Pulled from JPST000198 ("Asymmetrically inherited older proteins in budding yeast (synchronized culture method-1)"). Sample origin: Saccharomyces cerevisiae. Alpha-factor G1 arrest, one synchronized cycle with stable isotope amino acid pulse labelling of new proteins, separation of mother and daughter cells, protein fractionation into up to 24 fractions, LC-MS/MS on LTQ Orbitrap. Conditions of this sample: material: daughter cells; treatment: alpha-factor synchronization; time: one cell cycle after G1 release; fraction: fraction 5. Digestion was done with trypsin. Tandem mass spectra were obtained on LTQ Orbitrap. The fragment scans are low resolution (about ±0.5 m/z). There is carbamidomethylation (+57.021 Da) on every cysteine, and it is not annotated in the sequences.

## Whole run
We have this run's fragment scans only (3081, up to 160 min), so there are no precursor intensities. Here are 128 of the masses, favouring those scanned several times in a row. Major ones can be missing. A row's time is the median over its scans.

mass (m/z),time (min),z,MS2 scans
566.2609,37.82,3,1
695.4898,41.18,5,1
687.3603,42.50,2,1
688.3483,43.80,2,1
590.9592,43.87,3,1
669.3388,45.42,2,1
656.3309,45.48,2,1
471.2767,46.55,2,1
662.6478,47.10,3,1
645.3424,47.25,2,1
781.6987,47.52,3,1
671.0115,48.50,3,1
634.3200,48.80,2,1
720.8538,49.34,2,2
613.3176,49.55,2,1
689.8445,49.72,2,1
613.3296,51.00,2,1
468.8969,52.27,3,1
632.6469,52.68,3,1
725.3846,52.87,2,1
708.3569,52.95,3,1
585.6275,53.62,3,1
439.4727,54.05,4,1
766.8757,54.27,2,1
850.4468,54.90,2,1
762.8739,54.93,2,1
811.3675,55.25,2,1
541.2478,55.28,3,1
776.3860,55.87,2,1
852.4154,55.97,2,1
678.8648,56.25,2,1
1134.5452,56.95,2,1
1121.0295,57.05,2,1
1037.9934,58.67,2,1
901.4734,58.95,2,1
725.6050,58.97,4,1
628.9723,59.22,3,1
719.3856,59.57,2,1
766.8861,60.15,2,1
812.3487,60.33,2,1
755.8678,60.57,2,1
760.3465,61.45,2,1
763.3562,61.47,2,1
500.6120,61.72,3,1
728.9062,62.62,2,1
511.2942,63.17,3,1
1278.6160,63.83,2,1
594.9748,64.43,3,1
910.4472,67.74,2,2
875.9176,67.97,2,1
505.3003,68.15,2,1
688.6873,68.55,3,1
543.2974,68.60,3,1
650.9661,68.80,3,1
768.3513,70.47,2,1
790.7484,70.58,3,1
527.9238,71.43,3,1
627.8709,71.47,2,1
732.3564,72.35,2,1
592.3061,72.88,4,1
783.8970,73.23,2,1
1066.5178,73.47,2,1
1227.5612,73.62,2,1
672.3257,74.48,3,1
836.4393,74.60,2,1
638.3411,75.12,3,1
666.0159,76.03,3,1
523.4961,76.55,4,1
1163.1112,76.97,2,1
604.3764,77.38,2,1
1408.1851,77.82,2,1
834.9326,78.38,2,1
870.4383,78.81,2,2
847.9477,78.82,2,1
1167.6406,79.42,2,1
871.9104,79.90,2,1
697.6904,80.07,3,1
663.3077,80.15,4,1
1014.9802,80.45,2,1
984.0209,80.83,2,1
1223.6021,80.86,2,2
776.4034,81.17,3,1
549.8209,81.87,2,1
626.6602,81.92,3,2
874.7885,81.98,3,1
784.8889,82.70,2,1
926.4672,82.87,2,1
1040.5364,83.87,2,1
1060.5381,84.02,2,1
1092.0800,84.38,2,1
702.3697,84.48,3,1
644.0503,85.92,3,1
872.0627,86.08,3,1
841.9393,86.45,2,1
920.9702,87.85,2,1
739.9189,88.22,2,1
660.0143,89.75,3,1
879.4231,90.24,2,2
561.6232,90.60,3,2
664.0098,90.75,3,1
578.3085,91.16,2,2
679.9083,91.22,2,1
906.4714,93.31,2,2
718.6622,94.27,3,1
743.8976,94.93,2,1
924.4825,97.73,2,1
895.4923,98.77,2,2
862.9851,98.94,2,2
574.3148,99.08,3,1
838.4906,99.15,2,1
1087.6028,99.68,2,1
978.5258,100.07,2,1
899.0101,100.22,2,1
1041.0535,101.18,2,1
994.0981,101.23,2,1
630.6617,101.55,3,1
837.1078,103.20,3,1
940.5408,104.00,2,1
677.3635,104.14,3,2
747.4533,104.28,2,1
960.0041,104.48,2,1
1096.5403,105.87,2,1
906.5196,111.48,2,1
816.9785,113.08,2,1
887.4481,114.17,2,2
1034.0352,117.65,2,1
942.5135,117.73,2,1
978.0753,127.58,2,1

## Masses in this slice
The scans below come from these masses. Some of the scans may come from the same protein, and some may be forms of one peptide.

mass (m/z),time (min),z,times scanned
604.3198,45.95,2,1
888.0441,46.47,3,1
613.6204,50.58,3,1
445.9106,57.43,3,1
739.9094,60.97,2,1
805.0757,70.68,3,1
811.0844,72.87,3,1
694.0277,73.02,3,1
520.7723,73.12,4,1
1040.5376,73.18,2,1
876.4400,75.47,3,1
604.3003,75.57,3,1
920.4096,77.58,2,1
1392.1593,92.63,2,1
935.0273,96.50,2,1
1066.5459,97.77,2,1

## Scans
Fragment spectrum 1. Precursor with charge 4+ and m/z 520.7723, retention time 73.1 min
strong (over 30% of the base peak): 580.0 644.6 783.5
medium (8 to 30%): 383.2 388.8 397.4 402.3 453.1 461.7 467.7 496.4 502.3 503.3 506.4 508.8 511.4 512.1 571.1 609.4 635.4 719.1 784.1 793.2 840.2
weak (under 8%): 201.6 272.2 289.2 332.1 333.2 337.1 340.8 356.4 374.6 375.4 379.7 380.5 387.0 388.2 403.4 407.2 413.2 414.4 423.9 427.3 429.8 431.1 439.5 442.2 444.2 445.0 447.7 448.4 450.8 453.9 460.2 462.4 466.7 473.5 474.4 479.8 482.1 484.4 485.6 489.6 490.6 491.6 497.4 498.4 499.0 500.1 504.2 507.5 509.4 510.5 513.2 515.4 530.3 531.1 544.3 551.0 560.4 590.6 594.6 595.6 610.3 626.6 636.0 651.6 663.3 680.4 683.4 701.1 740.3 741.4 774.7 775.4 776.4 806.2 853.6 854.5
Ion assignments: 289.2: y2, 402.3: y3, 580.0: y9^2, 467.7: y11^3, 680.4: b6, 397.4: b7^2, 461.7: b8^2, 719.1: b12^2, 783.5: b13^2, 840.2: b14^2, 571.1: y9-H2O^2, 644.6: y10^2 or y5, 403.4: y3 iso1
Peptide matches: {"SLHLDNLEEEQKEIINR": "secure, 98%"}
Protein: Putative aryl-alcohol dehydrogenase AAD16 (AAD16, Q02895)

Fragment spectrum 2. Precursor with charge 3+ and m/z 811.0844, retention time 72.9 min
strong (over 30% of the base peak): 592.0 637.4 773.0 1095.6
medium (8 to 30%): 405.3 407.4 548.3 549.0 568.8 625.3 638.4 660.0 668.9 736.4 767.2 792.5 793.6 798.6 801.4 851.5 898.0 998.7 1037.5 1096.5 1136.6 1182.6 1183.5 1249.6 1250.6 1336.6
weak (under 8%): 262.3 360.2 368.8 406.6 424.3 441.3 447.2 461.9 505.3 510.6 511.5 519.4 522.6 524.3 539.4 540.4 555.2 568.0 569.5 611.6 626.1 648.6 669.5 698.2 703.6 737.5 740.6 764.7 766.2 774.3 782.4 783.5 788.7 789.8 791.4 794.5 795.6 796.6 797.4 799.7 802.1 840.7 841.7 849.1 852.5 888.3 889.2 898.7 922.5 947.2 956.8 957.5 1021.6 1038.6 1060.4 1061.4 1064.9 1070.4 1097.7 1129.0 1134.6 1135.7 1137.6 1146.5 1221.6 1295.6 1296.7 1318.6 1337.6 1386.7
Ion assignments: 441.3: y3, 637.4: y5, 736.4: y6, 851.5: y7, 998.7: y8, 1095.6: y9, 548.3: y9^2, 1182.6: y10, 592.0: y10^2, 773.0: y21^3, 1037.5: b10, 1136.6: b11, 568.8: b11^2, 1249.6: b12, 625.3: b12^2, 1336.6: b13, 668.9: b13^2, 898.0: b17^2, 660.0: b13-H2O^2, 638.4: y5 iso1, 737.5: y6 iso1, 852.5: y7 iso1, 1038.6: b10 iso1, 1096.5: y9 iso1, 1137.6: b11 iso1, 1183.5: y10 iso1, 1250.6: b12 iso1, 1337.6: b13 iso1
Peptide matches: {"DPVARPGQSEVISPFDVPVHER": "secure, 99%"}
Protein: Small ribosomal subunit protein uS4m (NAM9, P27929)

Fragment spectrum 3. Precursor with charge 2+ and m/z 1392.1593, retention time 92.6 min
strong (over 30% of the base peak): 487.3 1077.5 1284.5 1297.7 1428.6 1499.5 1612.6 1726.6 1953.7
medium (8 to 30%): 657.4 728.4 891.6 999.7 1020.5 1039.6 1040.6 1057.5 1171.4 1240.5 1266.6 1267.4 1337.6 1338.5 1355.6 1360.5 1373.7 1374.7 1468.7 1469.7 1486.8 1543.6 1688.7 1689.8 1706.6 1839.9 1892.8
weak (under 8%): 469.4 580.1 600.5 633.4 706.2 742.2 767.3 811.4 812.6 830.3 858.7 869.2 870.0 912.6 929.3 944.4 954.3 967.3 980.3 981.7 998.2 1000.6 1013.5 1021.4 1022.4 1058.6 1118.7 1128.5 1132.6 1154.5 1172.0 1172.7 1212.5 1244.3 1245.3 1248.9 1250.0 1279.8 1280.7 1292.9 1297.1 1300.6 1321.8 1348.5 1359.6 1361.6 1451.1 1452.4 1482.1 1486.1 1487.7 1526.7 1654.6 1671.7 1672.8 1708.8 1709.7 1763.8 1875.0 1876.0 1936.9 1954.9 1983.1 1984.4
Ion assignments: 487.3: y4, 600.5: y5, 657.4: y6, 728.4: y7, 891.6: y8, 1020.5: y9, 1077.5: y10, 1240.5: y11, 1297.7: y12, 1428.6: y13, 1499.5: y14, 1612.6: y15, 1726.6: y16, 1839.9: y17, 1953.7: y18, 830.3: b8, 944.4: b9, 1057.5: b10, 1171.4: b11, 1284.5: b12, 1355.6: b13, 1486.8: b14, 1543.6: b15, 1706.6: b16, 1763.8: b17, 1892.8: b18, 469.4: y4-H2O, 1708.8: y16-H2O, 1936.9: y18-NH3, 1039.6: b10-H2O, 1040.6: b10-NH3, 1154.5: b11-NH3, 1266.6: b12-H2O, 1267.4: b12-NH3, 1337.6: b13-H2O, 1468.7: b14-H2O, 1469.7: b14-NH3, 1526.7: b15-NH3, 1688.7: b16-H2O, 1021.4: y9 iso1, 1058.6: b10 iso1, 1338.5: b13-H2O iso1, 1487.7: b14 iso1, 1954.9: y18 iso1
Peptide matches: {"GAATQCLQNINLAMGYGEYAGIPENK": "secure, 99%"}
Protein: Protein ARG5,6, mitochondrial (ARG5,6, Q01217)

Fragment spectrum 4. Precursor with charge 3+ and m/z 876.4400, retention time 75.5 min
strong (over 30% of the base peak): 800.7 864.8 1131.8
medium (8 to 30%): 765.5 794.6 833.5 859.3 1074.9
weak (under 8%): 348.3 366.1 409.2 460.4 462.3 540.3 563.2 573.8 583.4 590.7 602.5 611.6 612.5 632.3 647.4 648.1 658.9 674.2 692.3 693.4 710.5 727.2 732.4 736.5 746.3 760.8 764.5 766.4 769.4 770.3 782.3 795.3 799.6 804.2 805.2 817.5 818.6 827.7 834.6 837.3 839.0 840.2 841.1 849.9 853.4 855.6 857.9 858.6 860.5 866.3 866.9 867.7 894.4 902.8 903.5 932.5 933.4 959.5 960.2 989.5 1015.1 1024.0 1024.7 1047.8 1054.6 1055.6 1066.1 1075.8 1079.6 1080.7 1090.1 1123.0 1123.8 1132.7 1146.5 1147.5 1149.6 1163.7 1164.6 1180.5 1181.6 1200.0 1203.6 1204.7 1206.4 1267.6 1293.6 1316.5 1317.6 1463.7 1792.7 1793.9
Ion assignments: 460.4: y4, 746.3: y7, 817.5: y8, 409.2: y8^2, 1079.6: y10, 1180.5: y11, 1293.6: y12, 647.4: y12^2, 732.4: y14^2, 839.0: y16^2, 959.5: y18^2, 1024.0: y19^2, 1074.9: y20^2, 1131.8: y21^2, 800.7: y22^3, 833.5: y23^3, 1164.6: b10, 794.6: y22-H2O^3, 348.3: b3-H2O, 462.3: b4-H2O, 563.2: b5-H2O, 692.3: b6-H2O, 1146.5: b10-H2O, 1203.6: b11-H2O, 1793.9: b16-NH3, 818.6: y8 iso1, 1080.7: y10 iso1, 1147.5: b10-H2O iso1, 1181.6: y11 iso1, 1204.7: b11-H2O iso1
Peptide matches: {"EVHNTELQNVGILTFDANGDANKK": "secure, 99%"}
Protein: Phosphatidylinositol transfer protein SFH5 (SFH5, P47008)

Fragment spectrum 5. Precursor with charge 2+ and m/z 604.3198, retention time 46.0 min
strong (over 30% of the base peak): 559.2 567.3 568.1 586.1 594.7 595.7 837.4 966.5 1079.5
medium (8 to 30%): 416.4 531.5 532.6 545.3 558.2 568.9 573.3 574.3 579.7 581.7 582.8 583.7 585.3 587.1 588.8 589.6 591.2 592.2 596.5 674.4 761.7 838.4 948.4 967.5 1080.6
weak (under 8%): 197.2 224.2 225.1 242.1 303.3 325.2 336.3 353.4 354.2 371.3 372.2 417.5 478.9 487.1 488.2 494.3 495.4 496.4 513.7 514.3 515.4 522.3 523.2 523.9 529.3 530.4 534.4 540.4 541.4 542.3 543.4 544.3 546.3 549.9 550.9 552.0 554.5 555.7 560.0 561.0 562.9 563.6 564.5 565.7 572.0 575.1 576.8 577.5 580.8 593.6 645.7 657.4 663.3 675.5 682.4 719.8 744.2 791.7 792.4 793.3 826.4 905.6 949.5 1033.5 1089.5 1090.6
Ion assignments: 416.4: y3, 545.3: y4, 674.4: y5, 837.4: y6, 966.5: y7, 1079.5: y8, 540.4: y8^2, 242.1: b2, 371.3: b3, 534.4: b4, 663.3: b5, 792.4: b6, 905.6: b7, 1033.5: b8, 948.4: y7-H2O, 531.5: y8-H2O^2, 224.2: b2-H2O, 353.4: b3-H2O, 595.7: prec-H2O^2, 372.2: b3 iso1, 417.5: y3 iso1, 546.3: y4 iso1, 675.5: y5 iso1, 793.3: b6 iso1, 838.4: y6 iso1, 967.5: y7 iso1, 1080.6: y8 iso1
Peptide matches: {"KIEYEELQR": "secure, 99%"}
Protein: Folic acid synthesis protein FOL1 (FOL1, P53848)

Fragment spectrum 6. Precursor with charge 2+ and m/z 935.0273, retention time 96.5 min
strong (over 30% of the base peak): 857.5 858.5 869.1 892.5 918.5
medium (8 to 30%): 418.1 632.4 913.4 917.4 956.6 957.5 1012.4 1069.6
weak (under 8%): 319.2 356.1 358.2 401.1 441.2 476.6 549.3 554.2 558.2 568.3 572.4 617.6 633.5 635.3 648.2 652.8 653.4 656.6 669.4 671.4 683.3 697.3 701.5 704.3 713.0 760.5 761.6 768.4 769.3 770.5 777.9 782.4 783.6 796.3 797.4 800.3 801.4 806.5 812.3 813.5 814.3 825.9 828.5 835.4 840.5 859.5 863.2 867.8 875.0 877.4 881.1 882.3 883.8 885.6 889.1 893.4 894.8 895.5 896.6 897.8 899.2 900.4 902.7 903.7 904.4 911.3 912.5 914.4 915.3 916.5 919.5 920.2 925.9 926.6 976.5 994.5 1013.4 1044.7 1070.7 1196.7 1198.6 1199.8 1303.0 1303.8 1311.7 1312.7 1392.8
Ion assignments: 632.4: y5, 760.5: y6, 857.5: y7, 956.6: y8, 1069.6: y9, 1198.6: y10, 1311.7: y11, 671.4: b6, 800.3: b7, 913.4: b8, 1012.4: b9, 840.5: y7-NH3, 782.4: b7-H2O, 895.5: b8-H2O, 994.5: b9-H2O, 925.9: prec-H2O^2, 633.5: y5 iso1, 801.4: b7 iso1, 858.5: y7 iso1, 896.6: b8-H2O iso1, 914.4: b8 iso1, 957.5: y8 iso1, 1013.4: b9 iso1, 1070.7: y9 iso1, 1199.8: y10 iso1, 1312.7: y11 iso1
Peptide matches: {"VTDEILELVPKPNVFR": "secure, 99%"}
Protein: Poly(A) polymerase (PAP1, P29468)

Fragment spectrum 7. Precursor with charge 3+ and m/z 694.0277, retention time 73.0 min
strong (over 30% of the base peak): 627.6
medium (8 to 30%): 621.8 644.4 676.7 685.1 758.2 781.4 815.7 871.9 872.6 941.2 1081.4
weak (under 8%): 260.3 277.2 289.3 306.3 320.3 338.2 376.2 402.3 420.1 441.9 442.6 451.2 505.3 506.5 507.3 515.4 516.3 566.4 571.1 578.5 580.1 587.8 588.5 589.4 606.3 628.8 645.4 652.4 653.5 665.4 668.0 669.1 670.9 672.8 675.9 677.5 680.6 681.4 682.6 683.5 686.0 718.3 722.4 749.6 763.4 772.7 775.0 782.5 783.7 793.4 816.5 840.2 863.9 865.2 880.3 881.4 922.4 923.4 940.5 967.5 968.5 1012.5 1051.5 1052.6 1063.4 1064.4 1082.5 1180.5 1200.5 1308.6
Ion assignments: 644.4: y5, 772.7: y6, 580.1: y9^2, 758.2: y12^2, 815.7: y13^2, 871.9: y14^2, 940.5: y15^2, 627.6: y15^3, 338.2: b3, 506.5: y8-H2O^2, 320.3: b3-H2O, 652.4: a6, 621.8: y15-H2O^3 or y15-NH3^3, 645.4: y5 iso1
Peptide matches: {"SLHLDNLEEEQKEIINR": "secure, 99%"}
Protein: Putative aryl-alcohol dehydrogenase AAD16 (AAD16, Q02895)

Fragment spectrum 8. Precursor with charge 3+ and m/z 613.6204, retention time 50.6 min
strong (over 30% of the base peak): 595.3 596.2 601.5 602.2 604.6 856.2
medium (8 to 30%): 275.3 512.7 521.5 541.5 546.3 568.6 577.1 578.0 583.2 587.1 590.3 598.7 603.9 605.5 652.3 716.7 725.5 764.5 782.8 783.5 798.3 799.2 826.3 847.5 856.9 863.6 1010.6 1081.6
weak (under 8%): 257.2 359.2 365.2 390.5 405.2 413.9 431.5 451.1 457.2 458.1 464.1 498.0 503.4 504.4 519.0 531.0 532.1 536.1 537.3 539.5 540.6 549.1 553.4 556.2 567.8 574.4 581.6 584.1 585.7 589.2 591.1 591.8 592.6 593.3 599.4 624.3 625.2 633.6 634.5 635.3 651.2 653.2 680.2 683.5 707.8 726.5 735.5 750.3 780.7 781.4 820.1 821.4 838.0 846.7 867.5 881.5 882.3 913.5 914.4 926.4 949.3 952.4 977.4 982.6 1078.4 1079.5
Ion assignments: 275.3: y2, 624.3: y5, 826.3: y7, 913.5: y8, 521.5: y9^2, 856.2: y14^2, 536.1: b4, 683.5: b5, 798.3: b6, 926.4: b7, 782.8: b13^2, 725.5: y6 or b12^2, 625.2: y5 iso1, 914.4: y8 iso1
Peptide matches: {"KDYEFDQSTTSFDKK": "secure, 99%"}
Protein: Medium-chain fatty acid ethyl ester synthase/esterase 2 (EHT1, P38295)

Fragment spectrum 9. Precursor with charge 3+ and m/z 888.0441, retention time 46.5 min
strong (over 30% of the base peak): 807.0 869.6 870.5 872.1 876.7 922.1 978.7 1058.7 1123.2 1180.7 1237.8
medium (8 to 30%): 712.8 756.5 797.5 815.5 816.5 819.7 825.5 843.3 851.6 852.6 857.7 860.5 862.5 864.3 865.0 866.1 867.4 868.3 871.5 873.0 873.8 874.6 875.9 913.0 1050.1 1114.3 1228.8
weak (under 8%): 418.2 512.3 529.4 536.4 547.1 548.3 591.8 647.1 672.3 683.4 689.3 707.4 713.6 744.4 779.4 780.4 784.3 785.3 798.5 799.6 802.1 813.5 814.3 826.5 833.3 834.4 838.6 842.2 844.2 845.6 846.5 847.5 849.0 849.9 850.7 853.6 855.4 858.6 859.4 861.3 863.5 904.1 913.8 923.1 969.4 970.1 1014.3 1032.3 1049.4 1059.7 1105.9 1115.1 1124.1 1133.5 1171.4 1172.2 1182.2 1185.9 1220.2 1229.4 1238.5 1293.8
Ion assignments: 536.4: y5, 683.4: y6, 712.8: y13^2, 756.5: y14^2, 807.0: y15^2, 922.1: y17^2, 978.7: y18^2, 1058.7: y19^2, 1123.2: y20^2, 1180.7: y21^2, 1237.8: y22^2, 825.5: y22^3, 547.1: b5, 707.4: b6, 1238.5: b11, 913.0: y17-H2O^2, 1133.5: b10-H2O, 862.5: b16-H2O^2 or y16-H2O^2, 1114.3: b20^2 or y20-H2O^2
Peptide matches: {"STNDECLTETSNQSSSHTFTNSSK": "secure, 99%"}
Protein: 2-deoxy-glucose resistant protein 2 (DGR2, P32330)

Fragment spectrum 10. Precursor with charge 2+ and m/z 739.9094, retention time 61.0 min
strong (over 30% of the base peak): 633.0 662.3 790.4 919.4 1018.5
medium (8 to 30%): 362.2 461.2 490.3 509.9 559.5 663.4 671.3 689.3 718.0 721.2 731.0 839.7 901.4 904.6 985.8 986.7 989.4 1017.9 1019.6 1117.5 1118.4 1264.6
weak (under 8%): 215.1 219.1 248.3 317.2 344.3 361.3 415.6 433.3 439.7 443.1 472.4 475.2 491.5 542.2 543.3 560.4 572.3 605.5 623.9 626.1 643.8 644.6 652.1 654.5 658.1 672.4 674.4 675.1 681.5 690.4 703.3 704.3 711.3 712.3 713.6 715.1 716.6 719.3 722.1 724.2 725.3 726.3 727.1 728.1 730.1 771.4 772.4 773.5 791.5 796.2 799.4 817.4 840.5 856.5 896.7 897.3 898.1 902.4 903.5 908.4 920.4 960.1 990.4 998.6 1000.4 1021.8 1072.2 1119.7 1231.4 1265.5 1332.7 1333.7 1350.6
Ion assignments: 361.3: y3, 490.3: y4, 662.3: y6, 790.4: y7, 919.4: y8, 1018.5: y9, 509.9: y9^2, 1117.5: y10, 559.5: y10^2, 1264.6: y11, 633.0: y11^2, 215.1: b2, 362.2: b3, 461.2: b4, 689.3: b6, 817.4: b7, 989.4: b9, 1332.7: b12, 772.4: y7-H2O, 901.4: y8-H2O, 1000.4: y9-H2O, 443.1: b4-H2O, 542.2: b5-H2O, 671.3: b6-H2O, 799.4: b7-H2O, 856.5: b8-H2O, 433.3: a4, 731.0: prec-H2O^2, 491.5: y4 iso1, 663.4: y6 iso1, 672.4: b6-H2O iso1, 690.4: b6 iso1, 791.5: y7 iso1, 920.4: y8 iso1, 990.4: b9 iso1, 1019.6: y9 iso1, 1265.5: y11 iso1, 1333.7: b12 iso1
Peptide matches: {"TIFVVEKGDEITK": "secure, 99%"}
Protein: Eukaryotic translation initiation factor 3 subunit C (NIP1, P32497)

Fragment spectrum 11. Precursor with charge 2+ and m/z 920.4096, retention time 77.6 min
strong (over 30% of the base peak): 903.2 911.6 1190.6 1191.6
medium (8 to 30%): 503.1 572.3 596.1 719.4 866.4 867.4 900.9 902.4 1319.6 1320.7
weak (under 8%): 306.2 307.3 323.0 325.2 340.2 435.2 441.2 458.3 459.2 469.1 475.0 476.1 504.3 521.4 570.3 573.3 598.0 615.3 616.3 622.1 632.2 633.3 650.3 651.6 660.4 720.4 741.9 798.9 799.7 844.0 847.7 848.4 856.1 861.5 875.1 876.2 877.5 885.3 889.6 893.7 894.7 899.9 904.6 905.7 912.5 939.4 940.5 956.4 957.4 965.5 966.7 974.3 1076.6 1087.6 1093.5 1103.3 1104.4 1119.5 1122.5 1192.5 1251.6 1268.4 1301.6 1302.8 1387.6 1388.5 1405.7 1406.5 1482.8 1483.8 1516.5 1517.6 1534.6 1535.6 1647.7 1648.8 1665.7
Ion assignments: 306.2: y2, 435.2: y3, 572.3: y4, 719.4: y5, 866.4: y6, 965.5: y7, 1190.6: y9, 596.1: y9^2, 1319.6: y10, 660.4: y10^2, 741.9: y11^2, 798.9: y12^2, 856.1: y13^2, 650.3: b5, 1405.7: b11, 1534.6: b12, 848.4: y6-H2O, 1301.6: y10-H2O, 340.2: b3-H2O, 503.1: b4-H2O, 632.2: b5-H2O, 956.4: b8-H2O, 957.4: b8-NH3, 1104.4: b9-NH3, 1517.6: b12-NH3, 911.6: prec-H2O^2, 573.3: y4 iso1, 720.4: y5 iso1, 867.4: y6 iso1, 966.7: y7 iso1, 1191.6: y9 iso1, 1302.8: y10-H2O iso1, 1320.7: y10 iso1, 1406.5: b11 iso1, 1535.6: b12 iso1
Peptide matches: {"ENNYEPQVFFHEMR": "secure, 99%"}
Protein: C-22 sterol desaturase ERG5 (ERG5, P54781)

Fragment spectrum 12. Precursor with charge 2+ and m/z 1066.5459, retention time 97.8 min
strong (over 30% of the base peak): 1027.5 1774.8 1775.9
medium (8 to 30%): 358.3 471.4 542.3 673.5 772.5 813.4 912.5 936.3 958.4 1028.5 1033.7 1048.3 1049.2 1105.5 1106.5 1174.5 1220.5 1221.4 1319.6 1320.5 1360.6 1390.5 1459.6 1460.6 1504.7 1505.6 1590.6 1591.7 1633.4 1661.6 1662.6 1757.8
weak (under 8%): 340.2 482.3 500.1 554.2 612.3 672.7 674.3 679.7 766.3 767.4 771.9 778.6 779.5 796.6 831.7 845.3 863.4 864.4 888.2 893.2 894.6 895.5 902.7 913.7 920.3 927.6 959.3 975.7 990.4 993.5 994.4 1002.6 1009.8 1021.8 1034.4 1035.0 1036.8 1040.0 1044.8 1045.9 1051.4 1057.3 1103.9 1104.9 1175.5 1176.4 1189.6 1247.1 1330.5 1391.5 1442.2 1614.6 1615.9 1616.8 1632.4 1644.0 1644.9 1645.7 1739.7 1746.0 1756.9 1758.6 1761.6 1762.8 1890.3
Ion assignments: 358.3: y3, 471.4: y4, 542.3: y5, 673.5: y6, 772.5: y7, 958.4: y8, 1105.5: y9, 1220.5: y10, 1319.6: y11, 1390.5: y12, 1504.7: y13, 1002.6: y17^2, 500.1: b4, 813.4: b7, 912.5: b8, 1027.5: b9, 1174.5: b10, 1360.6: b11, 1459.6: b12, 1590.6: b13, 1661.6: b14, 1774.8: b15, 340.2: y3-H2O, 1614.6: y14-H2O, 1615.9: y14-NH3, 482.3: b4-H2O, 1756.9: b15-H2O, 1757.8: b15-NH3, 674.3: y6 iso1, 913.7: b8 iso1, 959.3: y8 iso1, 1028.5: b9 iso1, 1106.5: y9 iso1, 1175.5: b10 iso1, 1221.4: y10 iso1, 1320.5: y11 iso1, 1391.5: y12 iso1, 1460.6: b12 iso1, 1505.6: y13 iso1, 1591.7: b13 iso1, 1616.8: y14-NH3 iso1, 1662.6: b14 iso1, 1758.6: b15-NH3 iso1, 1775.9: b15 iso1
Peptide matches: {"KLEEQNAVDFWVMALPNK": "secure, 99%"}
Protein: Protein ARG5,6, mitochondrial (ARG5,6, Q01217)

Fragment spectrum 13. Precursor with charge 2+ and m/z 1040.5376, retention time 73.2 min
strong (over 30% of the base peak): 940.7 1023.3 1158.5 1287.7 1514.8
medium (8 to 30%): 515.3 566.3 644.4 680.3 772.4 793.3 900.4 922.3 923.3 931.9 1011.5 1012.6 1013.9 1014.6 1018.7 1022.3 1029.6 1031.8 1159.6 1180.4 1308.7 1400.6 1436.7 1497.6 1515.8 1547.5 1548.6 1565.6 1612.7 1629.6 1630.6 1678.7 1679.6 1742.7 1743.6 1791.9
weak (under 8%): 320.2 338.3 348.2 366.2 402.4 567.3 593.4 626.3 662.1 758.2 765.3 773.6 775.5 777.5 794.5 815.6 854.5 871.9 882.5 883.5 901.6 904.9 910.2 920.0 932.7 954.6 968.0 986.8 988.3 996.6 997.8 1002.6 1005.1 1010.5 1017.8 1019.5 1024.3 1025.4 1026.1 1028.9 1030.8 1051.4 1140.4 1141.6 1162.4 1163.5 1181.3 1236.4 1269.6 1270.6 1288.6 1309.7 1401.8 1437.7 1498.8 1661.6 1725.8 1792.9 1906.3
The same neutral mass as scan 7, at another charge and at about the same time. Recurring here: scan 7's b3, y5, y6, y14^2 and y15^2.
Ion assignments: 515.3: y4, 644.4: y5, 772.4: y6, 900.4: y7, 1029.6: y8, 1158.5: y9, 1287.7: y10, 1400.6: y11, 1514.8: y12, 1742.7: y14, 871.9: y14^2, 940.7: y15^2, 338.3: b3, 566.3: b5, 680.3: b6, 793.3: b7, 922.3: b8, 1051.4: b9, 1436.7: b12, 1565.6: b13, 1678.7: b14, 1791.9: b15, 626.3: y5-H2O, 882.5: y7-H2O, 883.5: y7-NH3, 1011.5: y8-H2O, 1269.6: y10-H2O, 1497.6: y12-NH3, 1612.7: y13-NH3, 1725.8: y14-NH3, 320.2: b3-H2O, 775.5: b7-H2O, 1162.4: b10-H2O, 1031.8: prec-H2O^2, 567.3: b5 iso1, 773.6: y6 iso1, 794.5: b7 iso1, 923.3: b8 iso1, 1030.8: y8 iso1, 1159.6: y9 iso1, 1288.6: y10 iso1, 1437.7: b12 iso1, 1498.8: y12-NH3 iso1, 1515.8: y12 iso1, 1679.6: b14 iso1, 1743.6: y14 iso1, 1792.9: b15 iso1
Peptide matches: {"SLHLDNLEEEQKEIINR": "secure, 99%"}
Protein: Putative aryl-alcohol dehydrogenase AAD16 (AAD16, Q02895)

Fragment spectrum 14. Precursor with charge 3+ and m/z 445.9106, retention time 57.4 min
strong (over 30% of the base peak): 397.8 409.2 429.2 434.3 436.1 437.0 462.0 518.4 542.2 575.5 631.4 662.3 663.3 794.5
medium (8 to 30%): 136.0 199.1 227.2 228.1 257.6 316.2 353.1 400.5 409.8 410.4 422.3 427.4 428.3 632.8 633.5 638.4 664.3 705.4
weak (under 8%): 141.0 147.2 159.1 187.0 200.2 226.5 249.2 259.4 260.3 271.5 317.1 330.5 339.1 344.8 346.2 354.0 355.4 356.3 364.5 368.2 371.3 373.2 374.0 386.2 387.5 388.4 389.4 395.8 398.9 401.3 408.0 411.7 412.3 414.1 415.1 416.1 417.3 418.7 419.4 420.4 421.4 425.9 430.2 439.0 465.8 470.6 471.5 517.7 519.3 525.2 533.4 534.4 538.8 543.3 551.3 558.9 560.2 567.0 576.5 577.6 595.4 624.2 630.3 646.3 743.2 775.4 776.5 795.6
Ion assignments: 147.2: y1, 518.4: y4, 631.4: y5, 316.2: y5^2, 794.5: y6, 397.8: y6^2, 429.2: b4, 542.2: b5, 705.4: b6, 353.1: b6^2, 409.8: b7^2, 371.3: y3-H2O, 136.0: immonium Y, 430.2: b4 iso1, 519.3: y4 iso1, 543.3: b5 iso1, 795.6: y6 iso1
Peptide matches: {"KADNIYIEEIK": "secure, 98%"}
Protein: GMP synthase [glutamine-hydrolyzing] (GUA1, P38625)

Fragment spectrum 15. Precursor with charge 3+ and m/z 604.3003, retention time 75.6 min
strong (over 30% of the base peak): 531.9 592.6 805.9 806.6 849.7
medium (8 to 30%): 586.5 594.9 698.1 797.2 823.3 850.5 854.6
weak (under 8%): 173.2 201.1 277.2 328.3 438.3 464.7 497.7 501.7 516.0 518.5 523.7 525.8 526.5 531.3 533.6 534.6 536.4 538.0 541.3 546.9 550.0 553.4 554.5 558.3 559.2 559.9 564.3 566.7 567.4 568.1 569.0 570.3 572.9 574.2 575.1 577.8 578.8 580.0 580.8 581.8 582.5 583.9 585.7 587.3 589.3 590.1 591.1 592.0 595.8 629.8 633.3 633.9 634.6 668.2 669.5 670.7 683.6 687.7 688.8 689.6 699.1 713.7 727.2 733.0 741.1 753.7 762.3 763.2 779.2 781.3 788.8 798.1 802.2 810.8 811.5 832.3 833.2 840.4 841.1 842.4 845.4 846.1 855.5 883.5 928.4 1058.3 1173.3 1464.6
Ion assignments: 438.3: y3, 553.4: y4, 277.2: y4^2, 668.2: y5, 533.6: y8^2, 583.9: y9^2, 633.3: y10^2, 698.1: y11^2, 762.3: y12^2, 805.9: y13^2, 849.7: y14^2, 201.1: b2, 797.2: y13-H2O^2, 531.9: y13-H2O^3, 840.4: y14-H2O^2, 554.5: y4 iso1
Peptide matches: {"ISSEEVTHFIDDYKK": "secure, 99%"}
Protein: Uncharacterized protein YBL059W (YBL059W, P34224)

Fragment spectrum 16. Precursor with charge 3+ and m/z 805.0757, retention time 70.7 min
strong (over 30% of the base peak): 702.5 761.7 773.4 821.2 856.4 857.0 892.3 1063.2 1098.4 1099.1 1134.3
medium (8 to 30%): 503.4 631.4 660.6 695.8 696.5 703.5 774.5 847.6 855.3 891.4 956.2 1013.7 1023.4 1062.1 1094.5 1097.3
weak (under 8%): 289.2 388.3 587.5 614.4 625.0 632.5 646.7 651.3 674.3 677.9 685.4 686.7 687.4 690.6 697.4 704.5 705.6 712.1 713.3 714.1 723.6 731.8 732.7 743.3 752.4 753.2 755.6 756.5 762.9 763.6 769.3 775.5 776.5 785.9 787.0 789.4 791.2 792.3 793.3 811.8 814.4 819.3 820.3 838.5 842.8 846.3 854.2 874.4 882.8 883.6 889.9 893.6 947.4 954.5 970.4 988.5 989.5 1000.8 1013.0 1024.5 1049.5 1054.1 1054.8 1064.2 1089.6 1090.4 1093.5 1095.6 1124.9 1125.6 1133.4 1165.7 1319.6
Ion assignments: no ion series assigned
Peptide matches: no peptide assigned

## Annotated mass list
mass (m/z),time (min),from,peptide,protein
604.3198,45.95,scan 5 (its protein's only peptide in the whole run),KIEYEELQR,FOL1 (rests on one peptide)
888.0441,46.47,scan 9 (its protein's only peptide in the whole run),STNDECLTETSNQSSSHTFTNSSK,DGR2 (rests on one peptide)
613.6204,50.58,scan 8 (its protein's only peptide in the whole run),KDYEFDQSTTSFDKK,EHT1 (rests on one peptide)
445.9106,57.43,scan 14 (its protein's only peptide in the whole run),KADNIYIEEIK,GUA1 (rests on one peptide)
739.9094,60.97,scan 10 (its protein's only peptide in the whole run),TIFVVEKGDEITK,NIP1 (rests on one peptide)
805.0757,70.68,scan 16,unassigned,-
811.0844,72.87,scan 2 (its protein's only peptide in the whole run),DPVARPGQSEVISPFDVPVHER,NAM9 (rests on one peptide)
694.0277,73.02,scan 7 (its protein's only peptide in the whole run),SLHLDNLEEEQKEIINR,AAD16 (rests on one peptide)
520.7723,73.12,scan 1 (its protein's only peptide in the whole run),SLHLDNLEEEQKEIINR,AAD16 (rests on one peptide)
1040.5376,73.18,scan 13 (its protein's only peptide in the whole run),SLHLDNLEEEQKEIINR,AAD16 (rests on one peptide)
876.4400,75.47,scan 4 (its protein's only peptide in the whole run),EVHNTELQNVGILTFDANGDANKK,SFH5 (rests on one peptide)
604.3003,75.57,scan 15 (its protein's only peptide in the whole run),ISSEEVTHFIDDYKK,YBL059W (rests on one peptide)
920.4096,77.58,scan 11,ENNYEPQVFFHEMR,ERG5
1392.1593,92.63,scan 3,GAATQCLQNINLAMGYGEYAGIPENK,"ARG5,6"
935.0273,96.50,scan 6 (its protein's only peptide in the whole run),VTDEILELVPKPNVFR,PAP1 (rests on one peptide)
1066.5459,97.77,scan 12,KLEEQNAVDFWVMALPNK,"ARG5,6"

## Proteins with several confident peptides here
- Scans 3 and 12: 2 peptides of Protein ARG5,6, mitochondrial (ARG5,6, Q01217). These scans cover residues 601-618 and 834-859 of its 863 residues.